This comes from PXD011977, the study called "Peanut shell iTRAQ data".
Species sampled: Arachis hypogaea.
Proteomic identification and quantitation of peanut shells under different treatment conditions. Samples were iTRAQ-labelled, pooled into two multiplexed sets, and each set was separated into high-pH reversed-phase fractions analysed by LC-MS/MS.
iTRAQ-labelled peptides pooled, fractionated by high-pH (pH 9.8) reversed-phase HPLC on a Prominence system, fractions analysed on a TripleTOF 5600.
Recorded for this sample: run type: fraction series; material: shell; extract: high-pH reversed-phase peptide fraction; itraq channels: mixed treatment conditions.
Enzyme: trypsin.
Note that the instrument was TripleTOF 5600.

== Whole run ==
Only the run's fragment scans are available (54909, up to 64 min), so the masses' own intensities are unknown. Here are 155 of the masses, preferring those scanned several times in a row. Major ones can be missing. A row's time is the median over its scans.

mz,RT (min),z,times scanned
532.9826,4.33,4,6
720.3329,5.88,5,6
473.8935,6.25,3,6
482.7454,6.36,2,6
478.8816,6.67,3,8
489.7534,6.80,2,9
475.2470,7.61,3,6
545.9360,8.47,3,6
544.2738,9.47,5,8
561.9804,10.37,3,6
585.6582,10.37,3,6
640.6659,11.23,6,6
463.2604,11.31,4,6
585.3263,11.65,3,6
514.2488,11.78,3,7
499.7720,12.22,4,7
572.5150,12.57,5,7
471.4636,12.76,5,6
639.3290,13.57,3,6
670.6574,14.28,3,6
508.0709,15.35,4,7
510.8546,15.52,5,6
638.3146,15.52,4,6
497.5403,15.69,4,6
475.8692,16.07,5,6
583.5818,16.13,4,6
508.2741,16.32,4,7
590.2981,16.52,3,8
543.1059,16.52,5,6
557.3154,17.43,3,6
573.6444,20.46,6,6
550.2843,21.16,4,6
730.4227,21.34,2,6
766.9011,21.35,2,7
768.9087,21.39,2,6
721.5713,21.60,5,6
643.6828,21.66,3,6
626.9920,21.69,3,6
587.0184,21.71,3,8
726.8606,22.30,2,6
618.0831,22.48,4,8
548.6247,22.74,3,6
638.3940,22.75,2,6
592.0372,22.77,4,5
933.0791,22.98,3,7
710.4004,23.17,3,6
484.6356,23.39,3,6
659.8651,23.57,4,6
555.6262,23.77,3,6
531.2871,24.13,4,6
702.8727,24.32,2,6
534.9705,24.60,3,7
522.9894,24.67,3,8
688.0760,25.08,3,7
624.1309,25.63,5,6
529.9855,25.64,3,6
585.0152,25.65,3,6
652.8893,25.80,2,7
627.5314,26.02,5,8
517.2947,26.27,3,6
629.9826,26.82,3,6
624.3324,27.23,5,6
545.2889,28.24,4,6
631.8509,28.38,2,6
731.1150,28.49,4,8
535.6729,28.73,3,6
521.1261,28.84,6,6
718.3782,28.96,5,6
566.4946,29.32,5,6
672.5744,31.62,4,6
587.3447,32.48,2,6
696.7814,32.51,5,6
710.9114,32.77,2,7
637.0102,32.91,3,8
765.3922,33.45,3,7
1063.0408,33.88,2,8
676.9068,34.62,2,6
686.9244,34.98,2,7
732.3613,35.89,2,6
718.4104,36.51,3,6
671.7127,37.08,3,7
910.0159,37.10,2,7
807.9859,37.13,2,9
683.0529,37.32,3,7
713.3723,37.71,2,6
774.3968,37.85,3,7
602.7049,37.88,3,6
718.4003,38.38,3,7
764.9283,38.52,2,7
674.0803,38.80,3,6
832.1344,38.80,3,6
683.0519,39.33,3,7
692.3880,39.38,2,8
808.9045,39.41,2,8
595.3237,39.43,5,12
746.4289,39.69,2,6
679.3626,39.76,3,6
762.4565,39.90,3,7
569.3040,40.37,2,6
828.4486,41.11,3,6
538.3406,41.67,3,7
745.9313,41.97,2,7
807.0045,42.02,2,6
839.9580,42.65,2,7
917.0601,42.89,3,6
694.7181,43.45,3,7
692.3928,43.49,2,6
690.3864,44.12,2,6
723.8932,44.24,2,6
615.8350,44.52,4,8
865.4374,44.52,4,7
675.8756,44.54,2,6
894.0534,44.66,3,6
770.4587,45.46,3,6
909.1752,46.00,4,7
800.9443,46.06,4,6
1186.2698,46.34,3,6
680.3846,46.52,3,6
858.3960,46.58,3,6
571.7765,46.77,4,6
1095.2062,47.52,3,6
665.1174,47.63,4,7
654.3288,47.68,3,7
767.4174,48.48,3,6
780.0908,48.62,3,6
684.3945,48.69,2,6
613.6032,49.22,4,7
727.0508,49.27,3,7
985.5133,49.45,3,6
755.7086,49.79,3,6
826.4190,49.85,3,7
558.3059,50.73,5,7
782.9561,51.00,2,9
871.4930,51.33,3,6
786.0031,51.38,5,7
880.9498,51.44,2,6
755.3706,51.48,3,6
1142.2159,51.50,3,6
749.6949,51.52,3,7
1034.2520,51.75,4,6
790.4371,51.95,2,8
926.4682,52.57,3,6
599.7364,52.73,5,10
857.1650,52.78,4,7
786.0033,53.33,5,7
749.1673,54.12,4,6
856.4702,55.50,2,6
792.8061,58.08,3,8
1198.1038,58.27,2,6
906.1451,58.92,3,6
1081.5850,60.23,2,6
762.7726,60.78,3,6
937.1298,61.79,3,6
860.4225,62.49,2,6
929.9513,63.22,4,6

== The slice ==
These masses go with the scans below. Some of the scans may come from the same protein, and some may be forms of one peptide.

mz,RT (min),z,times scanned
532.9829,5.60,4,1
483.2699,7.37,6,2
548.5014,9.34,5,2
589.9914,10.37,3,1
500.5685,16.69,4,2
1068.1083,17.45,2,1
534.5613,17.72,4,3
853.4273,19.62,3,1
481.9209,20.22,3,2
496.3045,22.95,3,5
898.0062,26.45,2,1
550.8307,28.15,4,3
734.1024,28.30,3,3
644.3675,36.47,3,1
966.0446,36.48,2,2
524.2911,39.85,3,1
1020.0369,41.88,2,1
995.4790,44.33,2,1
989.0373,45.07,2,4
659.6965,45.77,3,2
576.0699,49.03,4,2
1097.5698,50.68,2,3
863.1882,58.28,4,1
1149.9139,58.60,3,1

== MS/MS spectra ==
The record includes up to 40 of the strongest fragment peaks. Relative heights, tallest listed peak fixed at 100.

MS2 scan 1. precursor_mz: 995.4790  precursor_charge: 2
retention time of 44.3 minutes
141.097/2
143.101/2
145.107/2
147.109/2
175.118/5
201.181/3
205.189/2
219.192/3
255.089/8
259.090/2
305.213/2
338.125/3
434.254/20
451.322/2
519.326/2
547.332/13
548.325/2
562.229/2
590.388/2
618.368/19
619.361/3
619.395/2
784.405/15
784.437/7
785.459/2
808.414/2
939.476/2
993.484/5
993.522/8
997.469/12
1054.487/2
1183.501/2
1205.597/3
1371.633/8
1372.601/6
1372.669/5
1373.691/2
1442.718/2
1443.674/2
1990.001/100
Best match: unidentified

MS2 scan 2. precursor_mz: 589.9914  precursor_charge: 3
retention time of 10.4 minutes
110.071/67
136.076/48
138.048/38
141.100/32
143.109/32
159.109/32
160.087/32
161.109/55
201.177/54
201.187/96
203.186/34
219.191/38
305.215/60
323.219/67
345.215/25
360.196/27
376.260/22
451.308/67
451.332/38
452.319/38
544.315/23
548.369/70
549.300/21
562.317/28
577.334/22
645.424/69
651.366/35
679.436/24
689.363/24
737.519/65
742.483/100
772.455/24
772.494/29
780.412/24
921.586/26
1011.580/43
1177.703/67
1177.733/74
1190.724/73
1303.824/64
Best match: [+304.2054]-RIDSTYLQGSPAR
Conf.: tentative
From: peptidylprolyl isomerase (Ahy_B02g057901, A0A445AD11), if the peptide is right
Fragment annotation:
ion	m/z
intact tag	305.215
immonium Y	136.076
b3^2+	345.215
b7^2+	577.334

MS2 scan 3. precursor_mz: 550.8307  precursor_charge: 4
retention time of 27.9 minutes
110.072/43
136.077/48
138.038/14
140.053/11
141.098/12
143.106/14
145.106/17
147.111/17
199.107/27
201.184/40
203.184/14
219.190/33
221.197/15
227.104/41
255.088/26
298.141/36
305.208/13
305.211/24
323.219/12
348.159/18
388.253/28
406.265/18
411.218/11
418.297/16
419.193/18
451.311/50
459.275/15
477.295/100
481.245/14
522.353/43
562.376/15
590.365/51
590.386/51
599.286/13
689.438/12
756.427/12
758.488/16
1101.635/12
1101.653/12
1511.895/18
Best match: [+304.2054]-TAIVPEAITLEHVAK[+304.2054]
Conf.: firm
From: SUN domain-containing protein (Ahy_B01g056744, A0A445AZH4)
Fragment annotation:
ion	m/z
b2	477.295
b3	590.386
y1	451.311
y2	522.353
immonium H	110.072
internal PEA	298.141
intact tag	305.211
y11	1511.895
b1	406.265
y4	758.488
a3	562.376
b4	689.438
y7	1101.653
y11^2+	756.427

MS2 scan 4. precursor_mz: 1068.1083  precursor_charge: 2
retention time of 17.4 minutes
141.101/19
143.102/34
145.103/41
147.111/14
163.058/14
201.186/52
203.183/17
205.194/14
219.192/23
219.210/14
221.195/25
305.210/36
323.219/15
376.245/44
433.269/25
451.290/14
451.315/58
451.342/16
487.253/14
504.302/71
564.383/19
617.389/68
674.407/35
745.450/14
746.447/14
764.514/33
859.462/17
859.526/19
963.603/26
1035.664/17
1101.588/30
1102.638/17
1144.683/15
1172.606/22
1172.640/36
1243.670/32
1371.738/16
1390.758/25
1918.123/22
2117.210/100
Best match: [+304.2054]-AGAIGANNQAAQSILK[+304.2054]
Conf.: firm
From: Proteasome alpha-type subunits domain-containing protein (Ahy_B02g061349, A0A445AKS9)
Fragment annotation:
ion	m/z
b3	504.302
b4	617.389
y1	451.315
b1	376.245
b10	1172.640
intact tag	305.210
b5	674.407
y4	764.514
b11	1243.670
b9	1101.588
y6	963.603
b2	433.269
b12	1371.738
y8-H2O	1144.683
b6	745.450

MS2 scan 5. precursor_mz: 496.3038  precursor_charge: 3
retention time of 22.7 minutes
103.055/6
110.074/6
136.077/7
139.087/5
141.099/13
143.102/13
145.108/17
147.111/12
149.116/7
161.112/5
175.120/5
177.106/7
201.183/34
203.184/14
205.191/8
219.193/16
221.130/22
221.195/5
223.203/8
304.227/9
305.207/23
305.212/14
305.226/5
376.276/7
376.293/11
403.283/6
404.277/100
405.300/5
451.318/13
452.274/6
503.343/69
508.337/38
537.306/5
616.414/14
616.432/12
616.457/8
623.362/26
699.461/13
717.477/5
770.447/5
Best match: [+304.2054]-VVLTFDGK[+304.2054]
Conf.: firm
From: Cyanate hydratase (CYN, A0A445C6Z5)
Fragment annotation:
ion	m/z
b1	404.277
b2	503.343
y2	508.337
y3	623.362
intact tag	305.212
b4-H2O	699.461
y1	451.318
b3	616.432
a1	376.293
b4	717.477
y4	770.447

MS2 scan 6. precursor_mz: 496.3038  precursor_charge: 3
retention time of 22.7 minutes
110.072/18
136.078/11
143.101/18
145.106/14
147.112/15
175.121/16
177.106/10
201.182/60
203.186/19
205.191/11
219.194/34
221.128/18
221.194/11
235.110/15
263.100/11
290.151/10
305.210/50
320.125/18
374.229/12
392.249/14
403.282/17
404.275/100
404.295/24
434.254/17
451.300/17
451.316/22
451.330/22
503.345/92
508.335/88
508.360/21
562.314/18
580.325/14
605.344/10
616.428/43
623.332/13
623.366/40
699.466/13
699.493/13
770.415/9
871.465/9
Same precursor as scan 5 and at about the same time. Shared peaks include that scan's b1, b2, b3, y1, y2 and y3.
Best match: [+304.2054]-VVLTFDGK[+304.2054]
Conf.: firm
From: Cyanate hydratase (CYN, A0A445C6Z5)
Fragment annotation:
ion	m/z
b1	404.275
b2	503.345
y2	508.335
intact tag	305.210
b3	616.428
y3	623.366
y1	451.316
b4-H2O	699.466
internal FD	263.100
y3-H2O	605.344
y5	871.465
y4	770.415

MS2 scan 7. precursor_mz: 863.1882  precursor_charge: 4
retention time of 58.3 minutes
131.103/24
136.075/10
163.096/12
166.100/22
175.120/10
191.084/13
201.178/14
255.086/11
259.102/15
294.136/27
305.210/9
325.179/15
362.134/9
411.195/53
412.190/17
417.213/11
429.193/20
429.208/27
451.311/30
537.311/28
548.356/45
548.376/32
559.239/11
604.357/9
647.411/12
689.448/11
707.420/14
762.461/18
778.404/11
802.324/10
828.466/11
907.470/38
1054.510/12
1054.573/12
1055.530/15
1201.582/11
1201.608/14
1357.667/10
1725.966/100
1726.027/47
Best match: [+304.2054]-DSGTLEFFVGALSEELPADQFQDVPK[+304.2054] at M+2
Conf.: tentative
Alternative assignments: [+304.2054]-DSGTLEFFVGALSEELPADQ[+0.9840]FQDVPK[+304.2054] at M+1 [speculative]; [+304.2054]-DSGTLEFFVGALSEELPADQFQ[+0.9840]DVPK[+304.2054] at M+1 [speculative]
The 1 Da shift has two readings: isotope or deamidation.
From: DYW domain-containing protein (Ahy_B03g068807, A0A445AAW1), if the peptide is right
Fragment annotation (best match):
ion	m/z
b6	907.470
y2	548.376
y1	451.311
y4	762.461
b8	1201.608

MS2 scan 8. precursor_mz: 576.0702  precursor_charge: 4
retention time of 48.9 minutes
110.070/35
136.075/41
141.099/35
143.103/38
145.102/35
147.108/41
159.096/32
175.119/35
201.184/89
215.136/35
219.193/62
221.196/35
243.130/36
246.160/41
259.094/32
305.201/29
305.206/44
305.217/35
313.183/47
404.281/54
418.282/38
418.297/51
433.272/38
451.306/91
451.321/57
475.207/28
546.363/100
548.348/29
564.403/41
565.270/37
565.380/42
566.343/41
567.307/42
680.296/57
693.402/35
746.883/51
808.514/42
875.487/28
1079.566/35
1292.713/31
Best match: unknown

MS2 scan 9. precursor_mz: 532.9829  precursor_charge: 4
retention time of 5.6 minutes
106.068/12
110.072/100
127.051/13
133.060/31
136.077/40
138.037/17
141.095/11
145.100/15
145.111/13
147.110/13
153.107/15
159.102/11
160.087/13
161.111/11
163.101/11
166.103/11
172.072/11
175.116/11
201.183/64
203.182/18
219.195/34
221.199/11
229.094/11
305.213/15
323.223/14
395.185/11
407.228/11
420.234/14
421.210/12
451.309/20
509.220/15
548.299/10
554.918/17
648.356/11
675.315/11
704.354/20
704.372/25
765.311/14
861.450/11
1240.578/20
Best match: unidentified

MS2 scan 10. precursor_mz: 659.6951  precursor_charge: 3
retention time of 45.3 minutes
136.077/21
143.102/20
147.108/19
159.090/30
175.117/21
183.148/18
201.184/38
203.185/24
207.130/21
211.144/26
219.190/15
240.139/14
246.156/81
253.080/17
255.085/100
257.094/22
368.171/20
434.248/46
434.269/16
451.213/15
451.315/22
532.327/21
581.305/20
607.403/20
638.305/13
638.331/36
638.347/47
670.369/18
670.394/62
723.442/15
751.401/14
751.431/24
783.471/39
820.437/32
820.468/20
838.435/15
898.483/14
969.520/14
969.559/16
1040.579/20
Best match: [+304.2054]-EFGISVAADLPLVDAR
Conf.: firm
From: Protein argonaute (Ahy_A03g016983, A0A445E4X2)
Fragment annotation:
ion	m/z
y2	246.156
y6	670.394
b3	638.347
b1	434.248
y7	783.471
b5-H2O	820.437
b4	751.431
y1	175.117
y10	1040.579
y8	898.483
y9	969.520

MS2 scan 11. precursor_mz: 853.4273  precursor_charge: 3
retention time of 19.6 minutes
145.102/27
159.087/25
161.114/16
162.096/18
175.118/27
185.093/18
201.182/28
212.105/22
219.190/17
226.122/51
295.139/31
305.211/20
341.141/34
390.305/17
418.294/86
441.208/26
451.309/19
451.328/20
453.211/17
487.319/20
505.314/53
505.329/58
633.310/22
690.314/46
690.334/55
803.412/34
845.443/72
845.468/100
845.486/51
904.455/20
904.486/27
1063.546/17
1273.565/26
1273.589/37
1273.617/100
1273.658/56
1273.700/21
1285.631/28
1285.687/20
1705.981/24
Best match: [+304.2054]-LSPQDPQSQPNSATLGSAWNR
Conf.: good
From: Activator of Hsp90 ATPase AHSA1-like N-terminal domain-containing protein (Ahy_B05g074542, A0A444YZ69)
Fragment annotation:
ion	m/z
y12	1273.617
b5	845.468
b1	418.294
b2	505.329
y6	690.334
y7	803.412
y1	175.118
internal PQSQ	441.208
y5	633.310
b2-H2O	487.319
y8	904.455
b9	1285.687
intact tag	305.211
a1	390.305

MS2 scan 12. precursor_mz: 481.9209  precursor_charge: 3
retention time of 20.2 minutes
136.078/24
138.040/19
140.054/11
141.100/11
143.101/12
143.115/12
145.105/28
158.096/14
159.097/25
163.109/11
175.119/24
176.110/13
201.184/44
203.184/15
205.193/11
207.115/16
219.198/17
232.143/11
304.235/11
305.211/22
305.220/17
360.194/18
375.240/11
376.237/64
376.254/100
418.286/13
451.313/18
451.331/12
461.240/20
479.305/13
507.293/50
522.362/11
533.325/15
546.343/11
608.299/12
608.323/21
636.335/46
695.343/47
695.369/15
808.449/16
Best match: [+304.2054]-AMELSFTQGR
Conf.: firm
From: GPI transamidase component PIG-T (Ahy_B09g095703, A0A444XFQ6)
Fragment annotation:
ion	m/z
b1	376.254
b2	507.293
y6	695.343
b3	636.335
y1	175.119
intact tag	305.211
y5	608.323
y4	461.240
y3	360.194
a2	479.305
y2	232.143

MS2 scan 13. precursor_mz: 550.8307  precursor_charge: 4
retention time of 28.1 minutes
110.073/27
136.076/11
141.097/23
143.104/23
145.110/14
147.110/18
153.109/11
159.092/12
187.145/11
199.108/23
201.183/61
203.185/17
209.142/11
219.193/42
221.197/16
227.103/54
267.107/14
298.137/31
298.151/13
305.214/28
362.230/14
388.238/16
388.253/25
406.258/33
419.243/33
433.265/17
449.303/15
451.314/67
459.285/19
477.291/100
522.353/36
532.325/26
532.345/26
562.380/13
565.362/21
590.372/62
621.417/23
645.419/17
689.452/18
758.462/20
Same precursor as scan 3 and at about the same time. Recurring here: scan 3's b1, b2, b3, b4, y1 and y2.
Best match: [+304.2054]-TAIVPEAITLEHVAK[+304.2054]
Conf.: firm
From: SUN domain-containing protein (Ahy_B01g056744, A0A445AZH4)
Fragment annotation:
ion	m/z
b2	477.291
y1	451.314
b3	590.372
y2	522.353
b1	406.258
internal PEA	298.137
immonium H	110.073
y3	621.417
y4	758.462
b2-H2O	459.285
b4	689.452
a2	449.303
a3	562.380

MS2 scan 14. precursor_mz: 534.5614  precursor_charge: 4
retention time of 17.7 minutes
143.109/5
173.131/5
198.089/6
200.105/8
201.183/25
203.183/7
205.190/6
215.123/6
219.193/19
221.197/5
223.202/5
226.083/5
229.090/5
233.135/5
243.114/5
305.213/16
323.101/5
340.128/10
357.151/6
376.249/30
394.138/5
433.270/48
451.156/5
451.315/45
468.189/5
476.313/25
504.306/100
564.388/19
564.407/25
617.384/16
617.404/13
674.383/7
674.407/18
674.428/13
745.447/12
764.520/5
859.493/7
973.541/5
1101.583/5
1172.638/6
The same neutral mass as scan 4, in a different charge state and at about the same time. The peaks in common include scan 4's b3, b4, b5, b6, b9, b10, y1 and y4.
Best match: [+304.2054]-AGAIGANNQAAQSILK[+304.2054]
Conf.: firm
From: Proteasome alpha-type subunits domain-containing protein (Ahy_B02g061349, A0A445AKS9)
Fragment annotation:
ion	m/z
b3	504.306
b2	433.270
y1	451.315
b1	376.249
a3	476.313
y2	564.407
b5	674.407
b4	617.384
intact tag	305.213
b6	745.447
b7	859.493
internal NNQ	357.151
b10	1172.638
b9	1101.583
y4	764.520
b8	973.541
internal NN	229.090

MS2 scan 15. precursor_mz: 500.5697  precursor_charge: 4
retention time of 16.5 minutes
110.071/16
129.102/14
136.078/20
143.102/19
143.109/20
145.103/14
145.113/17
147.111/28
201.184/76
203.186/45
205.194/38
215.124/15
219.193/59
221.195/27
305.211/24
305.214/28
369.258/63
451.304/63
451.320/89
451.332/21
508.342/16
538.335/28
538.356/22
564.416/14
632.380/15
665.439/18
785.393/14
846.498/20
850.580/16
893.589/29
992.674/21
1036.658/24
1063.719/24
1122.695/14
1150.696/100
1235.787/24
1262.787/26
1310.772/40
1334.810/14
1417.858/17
Best match: [+304.2054]-K[+304.2054]LEGNLATLK[+304.2054]
Conf.: tentative
From: SUN domain-containing protein (Ahy_B01g056744, A0A445AZH4), if the peptide is right
Fragment annotation:
ion	m/z
b5	1150.696
y1	451.320
b1^2+	369.258
y9	1262.787
b4	1036.658
intact tag	305.211
y3	665.439
b8-H2O	1417.858
b2	850.580
b7	1334.810
a5	1122.695

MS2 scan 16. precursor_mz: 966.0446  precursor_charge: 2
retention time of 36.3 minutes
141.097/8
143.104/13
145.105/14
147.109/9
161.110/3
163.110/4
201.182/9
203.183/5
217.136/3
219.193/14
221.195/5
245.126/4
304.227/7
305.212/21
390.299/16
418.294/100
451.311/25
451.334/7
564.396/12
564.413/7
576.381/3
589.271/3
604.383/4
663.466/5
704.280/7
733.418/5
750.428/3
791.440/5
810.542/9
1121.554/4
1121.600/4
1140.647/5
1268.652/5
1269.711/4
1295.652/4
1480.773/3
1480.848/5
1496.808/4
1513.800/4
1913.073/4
Best match: [+304.2054]-LPFESQDFVIK[+304.2054]
Conf.: firm
From: Protein argonaute (Ahy_A03g016983, A0A445E4X2)
Fragment annotation:
ion	m/z
b1	418.294
y1	451.311
intact tag	305.212
a1	390.299
y2	564.396
y4	810.542
internal PFESQD	704.280
y3	663.466
y7	1140.647
b4	791.440
b8	1268.652
y10	1513.800
y10-NH3	1496.808
b7	1121.554
internal PF	245.126
y8	1269.711
b10	1480.773

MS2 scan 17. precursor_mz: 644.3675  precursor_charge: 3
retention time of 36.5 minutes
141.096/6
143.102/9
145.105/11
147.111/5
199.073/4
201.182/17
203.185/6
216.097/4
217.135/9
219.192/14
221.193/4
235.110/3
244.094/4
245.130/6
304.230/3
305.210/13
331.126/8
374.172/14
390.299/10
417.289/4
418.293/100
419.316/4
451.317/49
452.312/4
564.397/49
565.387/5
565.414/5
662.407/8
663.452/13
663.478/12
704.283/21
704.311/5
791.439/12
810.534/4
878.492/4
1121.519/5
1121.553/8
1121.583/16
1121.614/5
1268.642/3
Same neutral mass as scan 16, in a different charge state and at about the same time. The peaks in common include that scan's b1, b8, y1, y2, y3 and y4.
Best match: [+304.2054]-LPFESQDFVIK[+304.2054]
Conf.: firm
From: Protein argonaute (Ahy_A03g016983, A0A445E4X2)
Fragment annotation:
ion	m/z
b1	418.293
y1	451.317
y2	564.397
internal PFESQD	704.283
b7	1121.583
internal PFE	374.172
intact tag	305.210
y3	663.478
a1	390.299
internal PF-CO	217.135
b3	662.407
internal SQD	331.126
internal PF	245.130
y4	810.534
internal SQ	216.097
b5	878.492
internal QD	244.094
b8	1268.642

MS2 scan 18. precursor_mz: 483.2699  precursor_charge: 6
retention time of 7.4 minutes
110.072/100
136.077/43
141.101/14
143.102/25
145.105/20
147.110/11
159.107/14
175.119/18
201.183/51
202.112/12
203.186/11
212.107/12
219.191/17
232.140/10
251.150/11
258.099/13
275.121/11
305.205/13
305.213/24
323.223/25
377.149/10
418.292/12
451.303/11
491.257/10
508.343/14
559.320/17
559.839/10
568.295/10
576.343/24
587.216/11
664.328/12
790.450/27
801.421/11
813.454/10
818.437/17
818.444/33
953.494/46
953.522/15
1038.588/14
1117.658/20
Best match: [+304.2054]-RDQNYPGAIAIHHPNVAEK[+304.2054]R
Conf.: good
From: Protease 1 (P15636, Achromobacter lyticus), a common contaminant
Fragment annotation:
ion	m/z
immonium H	110.072
immonium Y	136.077
b4	818.444
a4	790.450
intact tag	305.213
b2	576.343
y7	1117.658
y1	175.119
b2-NH3	559.320
b4-NH3	801.421
b7^2+	568.295
b5^2+	491.257

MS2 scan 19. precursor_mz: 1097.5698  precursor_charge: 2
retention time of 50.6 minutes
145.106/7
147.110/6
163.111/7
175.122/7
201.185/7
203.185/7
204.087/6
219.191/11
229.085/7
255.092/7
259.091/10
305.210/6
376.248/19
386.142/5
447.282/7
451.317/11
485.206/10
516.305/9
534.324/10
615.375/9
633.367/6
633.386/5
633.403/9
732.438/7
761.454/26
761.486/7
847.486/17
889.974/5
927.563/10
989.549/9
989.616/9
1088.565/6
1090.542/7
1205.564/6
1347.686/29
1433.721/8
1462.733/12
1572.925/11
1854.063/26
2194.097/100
Best match: [+304.2054]-AASVVDGADDLDFGLLVGR
Conf.: good
From: Fucosyltransferase (Ahy_A10g049341, A0A445B6Y1)
Fragment annotation:
ion	m/z
y13	1347.686
y7	761.454
b1	376.248
b6	847.486
y14	1462.733
b3	534.324
b3-H2O	516.305
b4-H2O	615.375
b12	1433.721
b2	447.282
y1	175.122
precursor-H2O^2+	1088.565
intact tag	305.210
b4	633.386

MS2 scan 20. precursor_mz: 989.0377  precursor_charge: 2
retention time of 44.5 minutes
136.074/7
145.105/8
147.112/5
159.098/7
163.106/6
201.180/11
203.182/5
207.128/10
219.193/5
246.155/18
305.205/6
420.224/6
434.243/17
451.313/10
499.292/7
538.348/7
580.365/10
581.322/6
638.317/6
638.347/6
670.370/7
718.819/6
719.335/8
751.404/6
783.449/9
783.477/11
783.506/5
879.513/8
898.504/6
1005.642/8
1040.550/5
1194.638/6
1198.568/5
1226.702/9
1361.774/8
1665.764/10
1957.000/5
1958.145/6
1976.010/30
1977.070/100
Same neutral mass as scan 10, at another charge. Recurring here: that scan's b3, y2 and y7.
Best match: [+304.2054]-EFGISVAADLPLVDAR
Conf.: good
From: Protein argonaute (Ahy_A03g016983, A0A445E4X2)
Fragment annotation:
ion	m/z
y2	246.155
y7	783.477
y13^2+	670.370
b2	581.322
b9	1194.638
y8	898.504
b3	638.347

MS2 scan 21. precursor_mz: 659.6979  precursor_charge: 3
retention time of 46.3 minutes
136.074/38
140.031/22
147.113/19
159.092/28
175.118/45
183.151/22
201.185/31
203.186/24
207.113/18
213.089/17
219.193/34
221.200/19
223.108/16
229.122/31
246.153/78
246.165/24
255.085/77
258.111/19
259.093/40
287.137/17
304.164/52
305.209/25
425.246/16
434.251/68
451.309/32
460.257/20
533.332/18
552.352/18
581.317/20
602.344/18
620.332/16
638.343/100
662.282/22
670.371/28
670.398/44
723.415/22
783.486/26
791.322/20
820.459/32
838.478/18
The same precursor as scan 10. Recurring here: that scan's b1, b3, y1, y2, y6 and y7.
Best match: [+304.2054]-EFGISVAADLPLVDAR
Conf.: firm
From: Protein argonaute (Ahy_A03g016983, A0A445E4X2)
Fragment annotation:
ion	m/z
b3	638.343
y2	246.153
b1	434.251
y1	175.118
y6	670.398
b5-H2O	820.459
y13^2+	670.371
y7	783.486
intact tag	305.209
y4	460.257
b2	581.317
b3-H2O	620.332

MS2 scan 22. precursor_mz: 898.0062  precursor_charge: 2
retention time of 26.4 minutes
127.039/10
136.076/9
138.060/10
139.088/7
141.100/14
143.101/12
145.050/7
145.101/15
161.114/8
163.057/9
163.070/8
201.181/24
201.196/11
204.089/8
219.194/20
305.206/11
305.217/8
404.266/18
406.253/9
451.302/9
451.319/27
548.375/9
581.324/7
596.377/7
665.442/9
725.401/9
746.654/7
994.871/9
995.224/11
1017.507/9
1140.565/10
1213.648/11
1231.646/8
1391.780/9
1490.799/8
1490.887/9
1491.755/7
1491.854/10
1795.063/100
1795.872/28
Best match: [+304.2054]-VGYTYELTLK[+304.2054]
Conf.: good
From: Activator of Hsp90 ATPase AHSA1-like N-terminal domain-containing protein (Ahy_B05g074542, A0A444YZ69)
Fragment annotation:
ion	m/z
y1	451.319
b8-H2O	1213.648
immonium Y	136.076
y3	665.442
y9	1391.780
b4	725.401
b6	1017.507
b8	1231.646
a3	596.377

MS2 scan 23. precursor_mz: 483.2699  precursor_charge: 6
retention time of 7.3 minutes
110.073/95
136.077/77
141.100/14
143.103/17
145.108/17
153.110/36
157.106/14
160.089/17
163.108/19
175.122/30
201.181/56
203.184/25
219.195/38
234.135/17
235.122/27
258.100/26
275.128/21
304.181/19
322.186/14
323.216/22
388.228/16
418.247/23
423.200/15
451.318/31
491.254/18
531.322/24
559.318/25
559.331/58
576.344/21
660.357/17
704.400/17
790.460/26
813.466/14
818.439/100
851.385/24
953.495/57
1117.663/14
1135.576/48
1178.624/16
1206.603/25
Same precursor as scan 18 and at about the same time. Shared peaks include scan 18's b2, b4, b5^2+, y1 and y7.
Best match: [+304.2054]-RDQNYPGAIAIHHPNVAEK[+304.2054]R
Conf.: good
From: Protease 1 (P15636, Achromobacter lyticus), a common contaminant
Fragment annotation:
ion	m/z
b4	818.439
immonium H	110.073
immonium Y	136.077
y7^2+	559.331
b7	1135.576
y1	175.122
y4-NH3	790.460
b8	1206.603
b2-NH3	559.318
b2	576.344
b5^2+	491.254
b3	704.400
b9^2+	660.357
a8	1178.624
internal AIH	322.186
y7	1117.663

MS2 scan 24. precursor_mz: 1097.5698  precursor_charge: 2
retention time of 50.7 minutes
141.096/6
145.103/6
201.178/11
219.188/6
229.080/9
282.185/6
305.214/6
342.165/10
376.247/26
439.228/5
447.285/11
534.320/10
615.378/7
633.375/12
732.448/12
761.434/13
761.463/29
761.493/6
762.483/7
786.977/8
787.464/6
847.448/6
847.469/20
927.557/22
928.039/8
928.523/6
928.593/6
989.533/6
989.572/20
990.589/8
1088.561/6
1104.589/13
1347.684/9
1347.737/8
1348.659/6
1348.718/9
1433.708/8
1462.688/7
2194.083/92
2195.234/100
The same precursor as scan 19 and at about the same time. The peaks in common include that scan's b1, b2, b3, b4, b6, b12, y7 and y13.
Best match: [+304.2054]-AASVVDGADDLDFGLLVGR
Conf.: firm
From: Fucosyltransferase (Ahy_A10g049341, A0A445B6Y1)
Fragment annotation:
ion	m/z
y7	761.463
b1	376.247
b6	847.469
y9	989.572
y10	1104.589
b5	732.448
b4	633.375
b2	447.285
b3	534.320
y13	1347.684
b12	1433.708
b4-H2O	615.378
y14	1462.688
precursor-H2O^2+	1088.561

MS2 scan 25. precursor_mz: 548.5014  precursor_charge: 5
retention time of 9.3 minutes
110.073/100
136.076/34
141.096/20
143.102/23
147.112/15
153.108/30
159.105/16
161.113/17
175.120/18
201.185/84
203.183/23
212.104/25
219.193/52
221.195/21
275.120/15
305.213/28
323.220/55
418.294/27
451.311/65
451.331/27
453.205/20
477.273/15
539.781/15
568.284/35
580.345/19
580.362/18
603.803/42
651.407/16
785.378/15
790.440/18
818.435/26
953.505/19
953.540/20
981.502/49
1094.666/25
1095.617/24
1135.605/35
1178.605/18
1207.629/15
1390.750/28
Best match: [+304.2054]-RDQNYPGAIAIHHPNVAEK[+304.2054]
Conf.: firm
From: Protease 1 (P15636, Achromobacter lyticus), a common contaminant
Fragment annotation:
ion	m/z
immonium H	110.073
y1	451.311
b5	981.502
b8^2+	603.803
b18-H2O^2+	1135.605
b7^2+	568.284
immonium Y	136.076
b10	1390.750
intact tag	305.213
b4	818.435
a5	953.505
y2	580.362
a4	790.440
y3	651.407
b6^2+	539.781

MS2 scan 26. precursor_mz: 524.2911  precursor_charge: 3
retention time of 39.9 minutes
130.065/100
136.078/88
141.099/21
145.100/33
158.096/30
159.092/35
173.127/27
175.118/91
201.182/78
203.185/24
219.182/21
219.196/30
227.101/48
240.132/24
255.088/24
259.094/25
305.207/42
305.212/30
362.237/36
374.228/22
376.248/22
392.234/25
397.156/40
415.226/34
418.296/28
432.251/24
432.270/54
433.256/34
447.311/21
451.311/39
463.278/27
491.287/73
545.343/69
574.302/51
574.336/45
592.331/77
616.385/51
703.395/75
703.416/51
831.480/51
Best match: [+304.2054]-WTFQSALGSLR at M+1
Conf.: firm
From: GPI transamidase component PIG-T (Ahy_B09g095703, A0A444XFQ6)
Fragment annotation:
ion	m/z
y1	175.118
b2	592.331
b1	491.287
y5	545.343
y7	703.416
y8	831.480
y6	616.385
b2-H2O	574.336
immonium W	159.092
y4-NH3	415.226
intact tag	305.212
y4	432.251

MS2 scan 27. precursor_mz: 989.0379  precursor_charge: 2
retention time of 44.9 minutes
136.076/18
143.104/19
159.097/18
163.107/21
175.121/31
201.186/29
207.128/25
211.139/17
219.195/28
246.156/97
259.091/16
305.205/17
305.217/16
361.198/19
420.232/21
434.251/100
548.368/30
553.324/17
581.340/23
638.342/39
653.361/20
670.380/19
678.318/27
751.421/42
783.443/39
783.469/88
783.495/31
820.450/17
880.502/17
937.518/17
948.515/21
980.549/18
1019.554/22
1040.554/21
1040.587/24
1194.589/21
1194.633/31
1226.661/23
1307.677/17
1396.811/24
Same precursor as scan 20 and at about the same time. Shared peaks include scan 20's b3, b9, y2 and y7.
Best match: [+304.2054]-EFGISVAADLPLVDAR
Conf.: firm
From: Protein argonaute (Ahy_A03g016983, A0A445E4X2)
Fragment annotation:
ion	m/z
b1	434.251
y2	246.156
y7	783.469
b4	751.421
b3	638.342
y1	175.121
b9	1194.633
y10	1040.587
y12	1226.661
y6-NH3	653.361
y6	670.380
precursor-NH3^2+	980.549
y8-H2O	880.502
a2	553.324
b5-H2O	820.450
b6	937.518

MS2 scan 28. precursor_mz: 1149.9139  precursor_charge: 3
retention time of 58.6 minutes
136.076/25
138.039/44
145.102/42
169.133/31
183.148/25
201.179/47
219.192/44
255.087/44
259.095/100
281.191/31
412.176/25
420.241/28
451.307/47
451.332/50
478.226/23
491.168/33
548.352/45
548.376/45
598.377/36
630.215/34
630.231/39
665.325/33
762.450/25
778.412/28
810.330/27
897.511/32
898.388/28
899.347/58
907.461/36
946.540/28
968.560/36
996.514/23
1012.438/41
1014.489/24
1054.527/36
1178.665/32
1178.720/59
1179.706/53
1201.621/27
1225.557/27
Best match: [+304.2054]-DSGTLEFFVGALSEELPADQFQDVPK[+304.2054]
Conf.: tentative
From: DYW domain-containing protein (Ahy_B03g068807, A0A445AAW1), if the peptide is right
Fragment annotation:
ion	m/z
y2	548.376
b7	1054.527
b6	907.461
b1	420.241
b5	778.412
b8	1201.621

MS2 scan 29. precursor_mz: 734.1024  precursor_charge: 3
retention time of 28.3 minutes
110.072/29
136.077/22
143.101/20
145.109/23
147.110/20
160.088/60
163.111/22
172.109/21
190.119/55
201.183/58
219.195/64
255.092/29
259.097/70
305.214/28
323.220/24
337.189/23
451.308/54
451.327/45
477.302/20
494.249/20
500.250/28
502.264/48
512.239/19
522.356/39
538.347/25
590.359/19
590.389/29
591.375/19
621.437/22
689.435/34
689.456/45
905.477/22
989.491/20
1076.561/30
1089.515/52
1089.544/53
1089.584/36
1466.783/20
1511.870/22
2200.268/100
Same neutral mass as scan 3, in a different charge state and at about the same time. Recurring here: that scan's b2, b3, y2 and y11.
Best match: [+304.2054]-TAIVPEAITLEHVAK[+304.2054]
Conf.: good
From: SUN domain-containing protein (Ahy_B01g056744, A0A445AZH4)
Fragment annotation:
ion	m/z
b4	689.456
y1	451.327
y2	522.356
immonium H	110.072
b3	590.389
intact tag	305.214
y3	621.437
y11	1511.870
b2	477.302

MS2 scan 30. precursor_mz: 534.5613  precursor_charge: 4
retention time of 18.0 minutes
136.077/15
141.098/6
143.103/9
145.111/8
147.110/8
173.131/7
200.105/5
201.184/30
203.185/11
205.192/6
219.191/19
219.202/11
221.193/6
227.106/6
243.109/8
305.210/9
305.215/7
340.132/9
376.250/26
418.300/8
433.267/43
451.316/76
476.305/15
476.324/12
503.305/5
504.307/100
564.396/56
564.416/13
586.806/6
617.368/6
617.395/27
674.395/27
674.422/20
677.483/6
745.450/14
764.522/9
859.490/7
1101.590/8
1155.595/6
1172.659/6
Same precursor as scan 14 and at about the same time. Shared peaks include that scan's b4, b5, b6, b7, b9, y1, y2 and y4.
Best match: [+304.2054]-AGAIGANNQAAQSILK[+304.2054]
Conf.: firm
From: Proteasome alpha-type subunits domain-containing protein (Ahy_B02g061349, A0A445AKS9)
Fragment annotation:
ion	m/z
b3	504.307
y1	451.316
y2	564.396
b2	433.267
b4	617.395
b1	376.250
b5	674.422
a3	476.305
b6	745.450
y4	764.522
intact tag	305.210
internal NQ	243.109
b9	1101.590
b7	859.490
y3	677.483
b10-NH3	1155.595

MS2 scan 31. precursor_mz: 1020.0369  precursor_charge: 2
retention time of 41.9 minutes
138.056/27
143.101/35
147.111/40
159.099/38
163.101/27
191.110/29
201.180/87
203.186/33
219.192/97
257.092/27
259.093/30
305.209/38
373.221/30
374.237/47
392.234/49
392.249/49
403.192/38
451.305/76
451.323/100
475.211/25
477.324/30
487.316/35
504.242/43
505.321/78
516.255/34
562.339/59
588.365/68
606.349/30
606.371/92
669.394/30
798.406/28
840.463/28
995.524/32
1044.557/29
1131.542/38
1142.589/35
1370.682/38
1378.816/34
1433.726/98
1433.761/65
Best match: [+304.2054]-SLTPYEFVESMK[+304.2054]
Conf.: firm
From: ATP citrate synthase (Ahy_B01g055527, A0A445AWL1)
Fragment annotation:
ion	m/z
y1	451.323
y9	1433.726
b3	606.371
b2	505.321
b3-H2O	588.365
b1	392.249
b9	1370.682
intact tag	305.209
b2-H2O	487.316
b7	1142.589
b6	995.524
a2	477.324
y3	669.394
y6	1044.557

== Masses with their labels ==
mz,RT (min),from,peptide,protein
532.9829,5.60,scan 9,unlabelled,-
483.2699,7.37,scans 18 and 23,[+304.2054]-RDQNYPGAIAIHHPNVAEK[+304.2054]R,"Protease 1 (P15636) of Achromobacter lyticus, a contaminant"
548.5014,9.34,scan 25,[+304.2054]-RDQNYPGAIAIHHPNVAEK[+304.2054],"Protease 1 (P15636) of Achromobacter lyticus, a contaminant"
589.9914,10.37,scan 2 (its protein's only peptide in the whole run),[+304.2054]-RIDSTYLQGSPAR (uncertain),"peptidylprolyl isomerase (A0A445AD11), if the peptide is right (rests on one peptide)"
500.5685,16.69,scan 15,[+304.2054]-K[+304.2054]LEGNLATLK[+304.2054] (only a guess),"SUN domain-containing protein (A0A445AZH4), if the peptide is right"
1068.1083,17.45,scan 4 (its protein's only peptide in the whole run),[+304.2054]-AGAIGANNQAAQSILK[+304.2054],Proteasome alpha-type subunits domain-containing protein (A0A445AKS9) (rests on one peptide)
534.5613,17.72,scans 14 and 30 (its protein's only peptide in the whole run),[+304.2054]-AGAIGANNQAAQSILK[+304.2054],Proteasome alpha-type subunits domain-containing protein (A0A445AKS9) (rests on one peptide)
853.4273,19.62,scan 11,[+304.2054]-LSPQDPQSQPNSATLGSAWNR,Activator of Hsp90 ATPase AHSA1-like N-terminal domain-containing protein (A0A444YZ69)
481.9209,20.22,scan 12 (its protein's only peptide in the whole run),[+304.2054]-AMELSFTQGR,GPI transamidase component PIG-T (A0A444XFQ6) (rests on one peptide)
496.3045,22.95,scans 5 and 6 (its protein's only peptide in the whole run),[+304.2054]-VVLTFDGK[+304.2054],CYN (rests on one peptide)
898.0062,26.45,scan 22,[+304.2054]-VGYTYELTLK[+304.2054],Activator of Hsp90 ATPase AHSA1-like N-terminal domain-containing protein (A0A444YZ69)
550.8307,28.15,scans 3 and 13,[+304.2054]-TAIVPEAITLEHVAK[+304.2054],SUN domain-containing protein (A0A445AZH4)
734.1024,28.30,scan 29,[+304.2054]-TAIVPEAITLEHVAK[+304.2054],SUN domain-containing protein (A0A445AZH4)
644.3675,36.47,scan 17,[+304.2054]-LPFESQDFVIK[+304.2054],Protein argonaute (A0A445E4X2)
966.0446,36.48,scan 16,[+304.2054]-LPFESQDFVIK[+304.2054],Protein argonaute (A0A445E4X2)
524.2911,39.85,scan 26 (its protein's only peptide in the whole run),[+304.2054]-WTFQSALGSLR at M+1,GPI transamidase component PIG-T (A0A444XFQ6) (rests on one peptide)
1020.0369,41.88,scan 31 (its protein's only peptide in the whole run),[+304.2054]-SLTPYEFVESMK[+304.2054],ATP citrate synthase (A0A445AWL1) (rests on one peptide)
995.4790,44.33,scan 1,unlabelled,-
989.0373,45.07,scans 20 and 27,[+304.2054]-EFGISVAADLPLVDAR,Protein argonaute (A0A445E4X2)
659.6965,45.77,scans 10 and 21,[+304.2054]-EFGISVAADLPLVDAR,Protein argonaute (A0A445E4X2)
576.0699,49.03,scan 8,unlabelled,-
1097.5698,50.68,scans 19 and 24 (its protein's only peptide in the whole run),[+304.2054]-AASVVDGADDLDFGLLVGR,Fucosyltransferase (A0A445B6Y1) (rests on one peptide)
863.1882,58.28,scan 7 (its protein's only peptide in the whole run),[+304.2054]-DSGTLEFFVGALSEELPADQFQDVPK[+304.2054] at M+2 (only a guess),"DYW domain-containing protein (A0A445AAW1), if the peptide is right (rests on one peptide)"
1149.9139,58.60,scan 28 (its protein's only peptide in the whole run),[+304.2054]-DSGTLEFFVGALSEELPADQFQDVPK[+304.2054] (uncertain),"DYW domain-containing protein (A0A445AAW1), if the peptide is right (rests on one peptide)"

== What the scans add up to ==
- Scans 10, 16, 17, 20, 21 and 27: 2 peptides of Protein argonaute (Ahy_A03g016983, A0A445E4X2). These scans cover residues 179-189 and 483-498 of its 962 residues.
- Scans 11 and 22: 2 peptides of Activator of Hsp90 ATPase AHSA1-like N-terminal domain-containing protein (Ahy_B05g074542, A0A444YZ69). These scans cover residues 40-60 and 116-125 of its 212 residues.
- Scans 12 and 26: 2 peptides of GPI transamidase component PIG-T (Ahy_B09g095703, A0A444XFQ6). These scans cover residues 89-98 and 166-176 of its 666 residues.
- Scans 18, 23 and 25: 2 peptides of Protease 1 (P15636, Achromobacter lyticus), a common contaminant. These scans cover residues 342-361 of its 653 residues.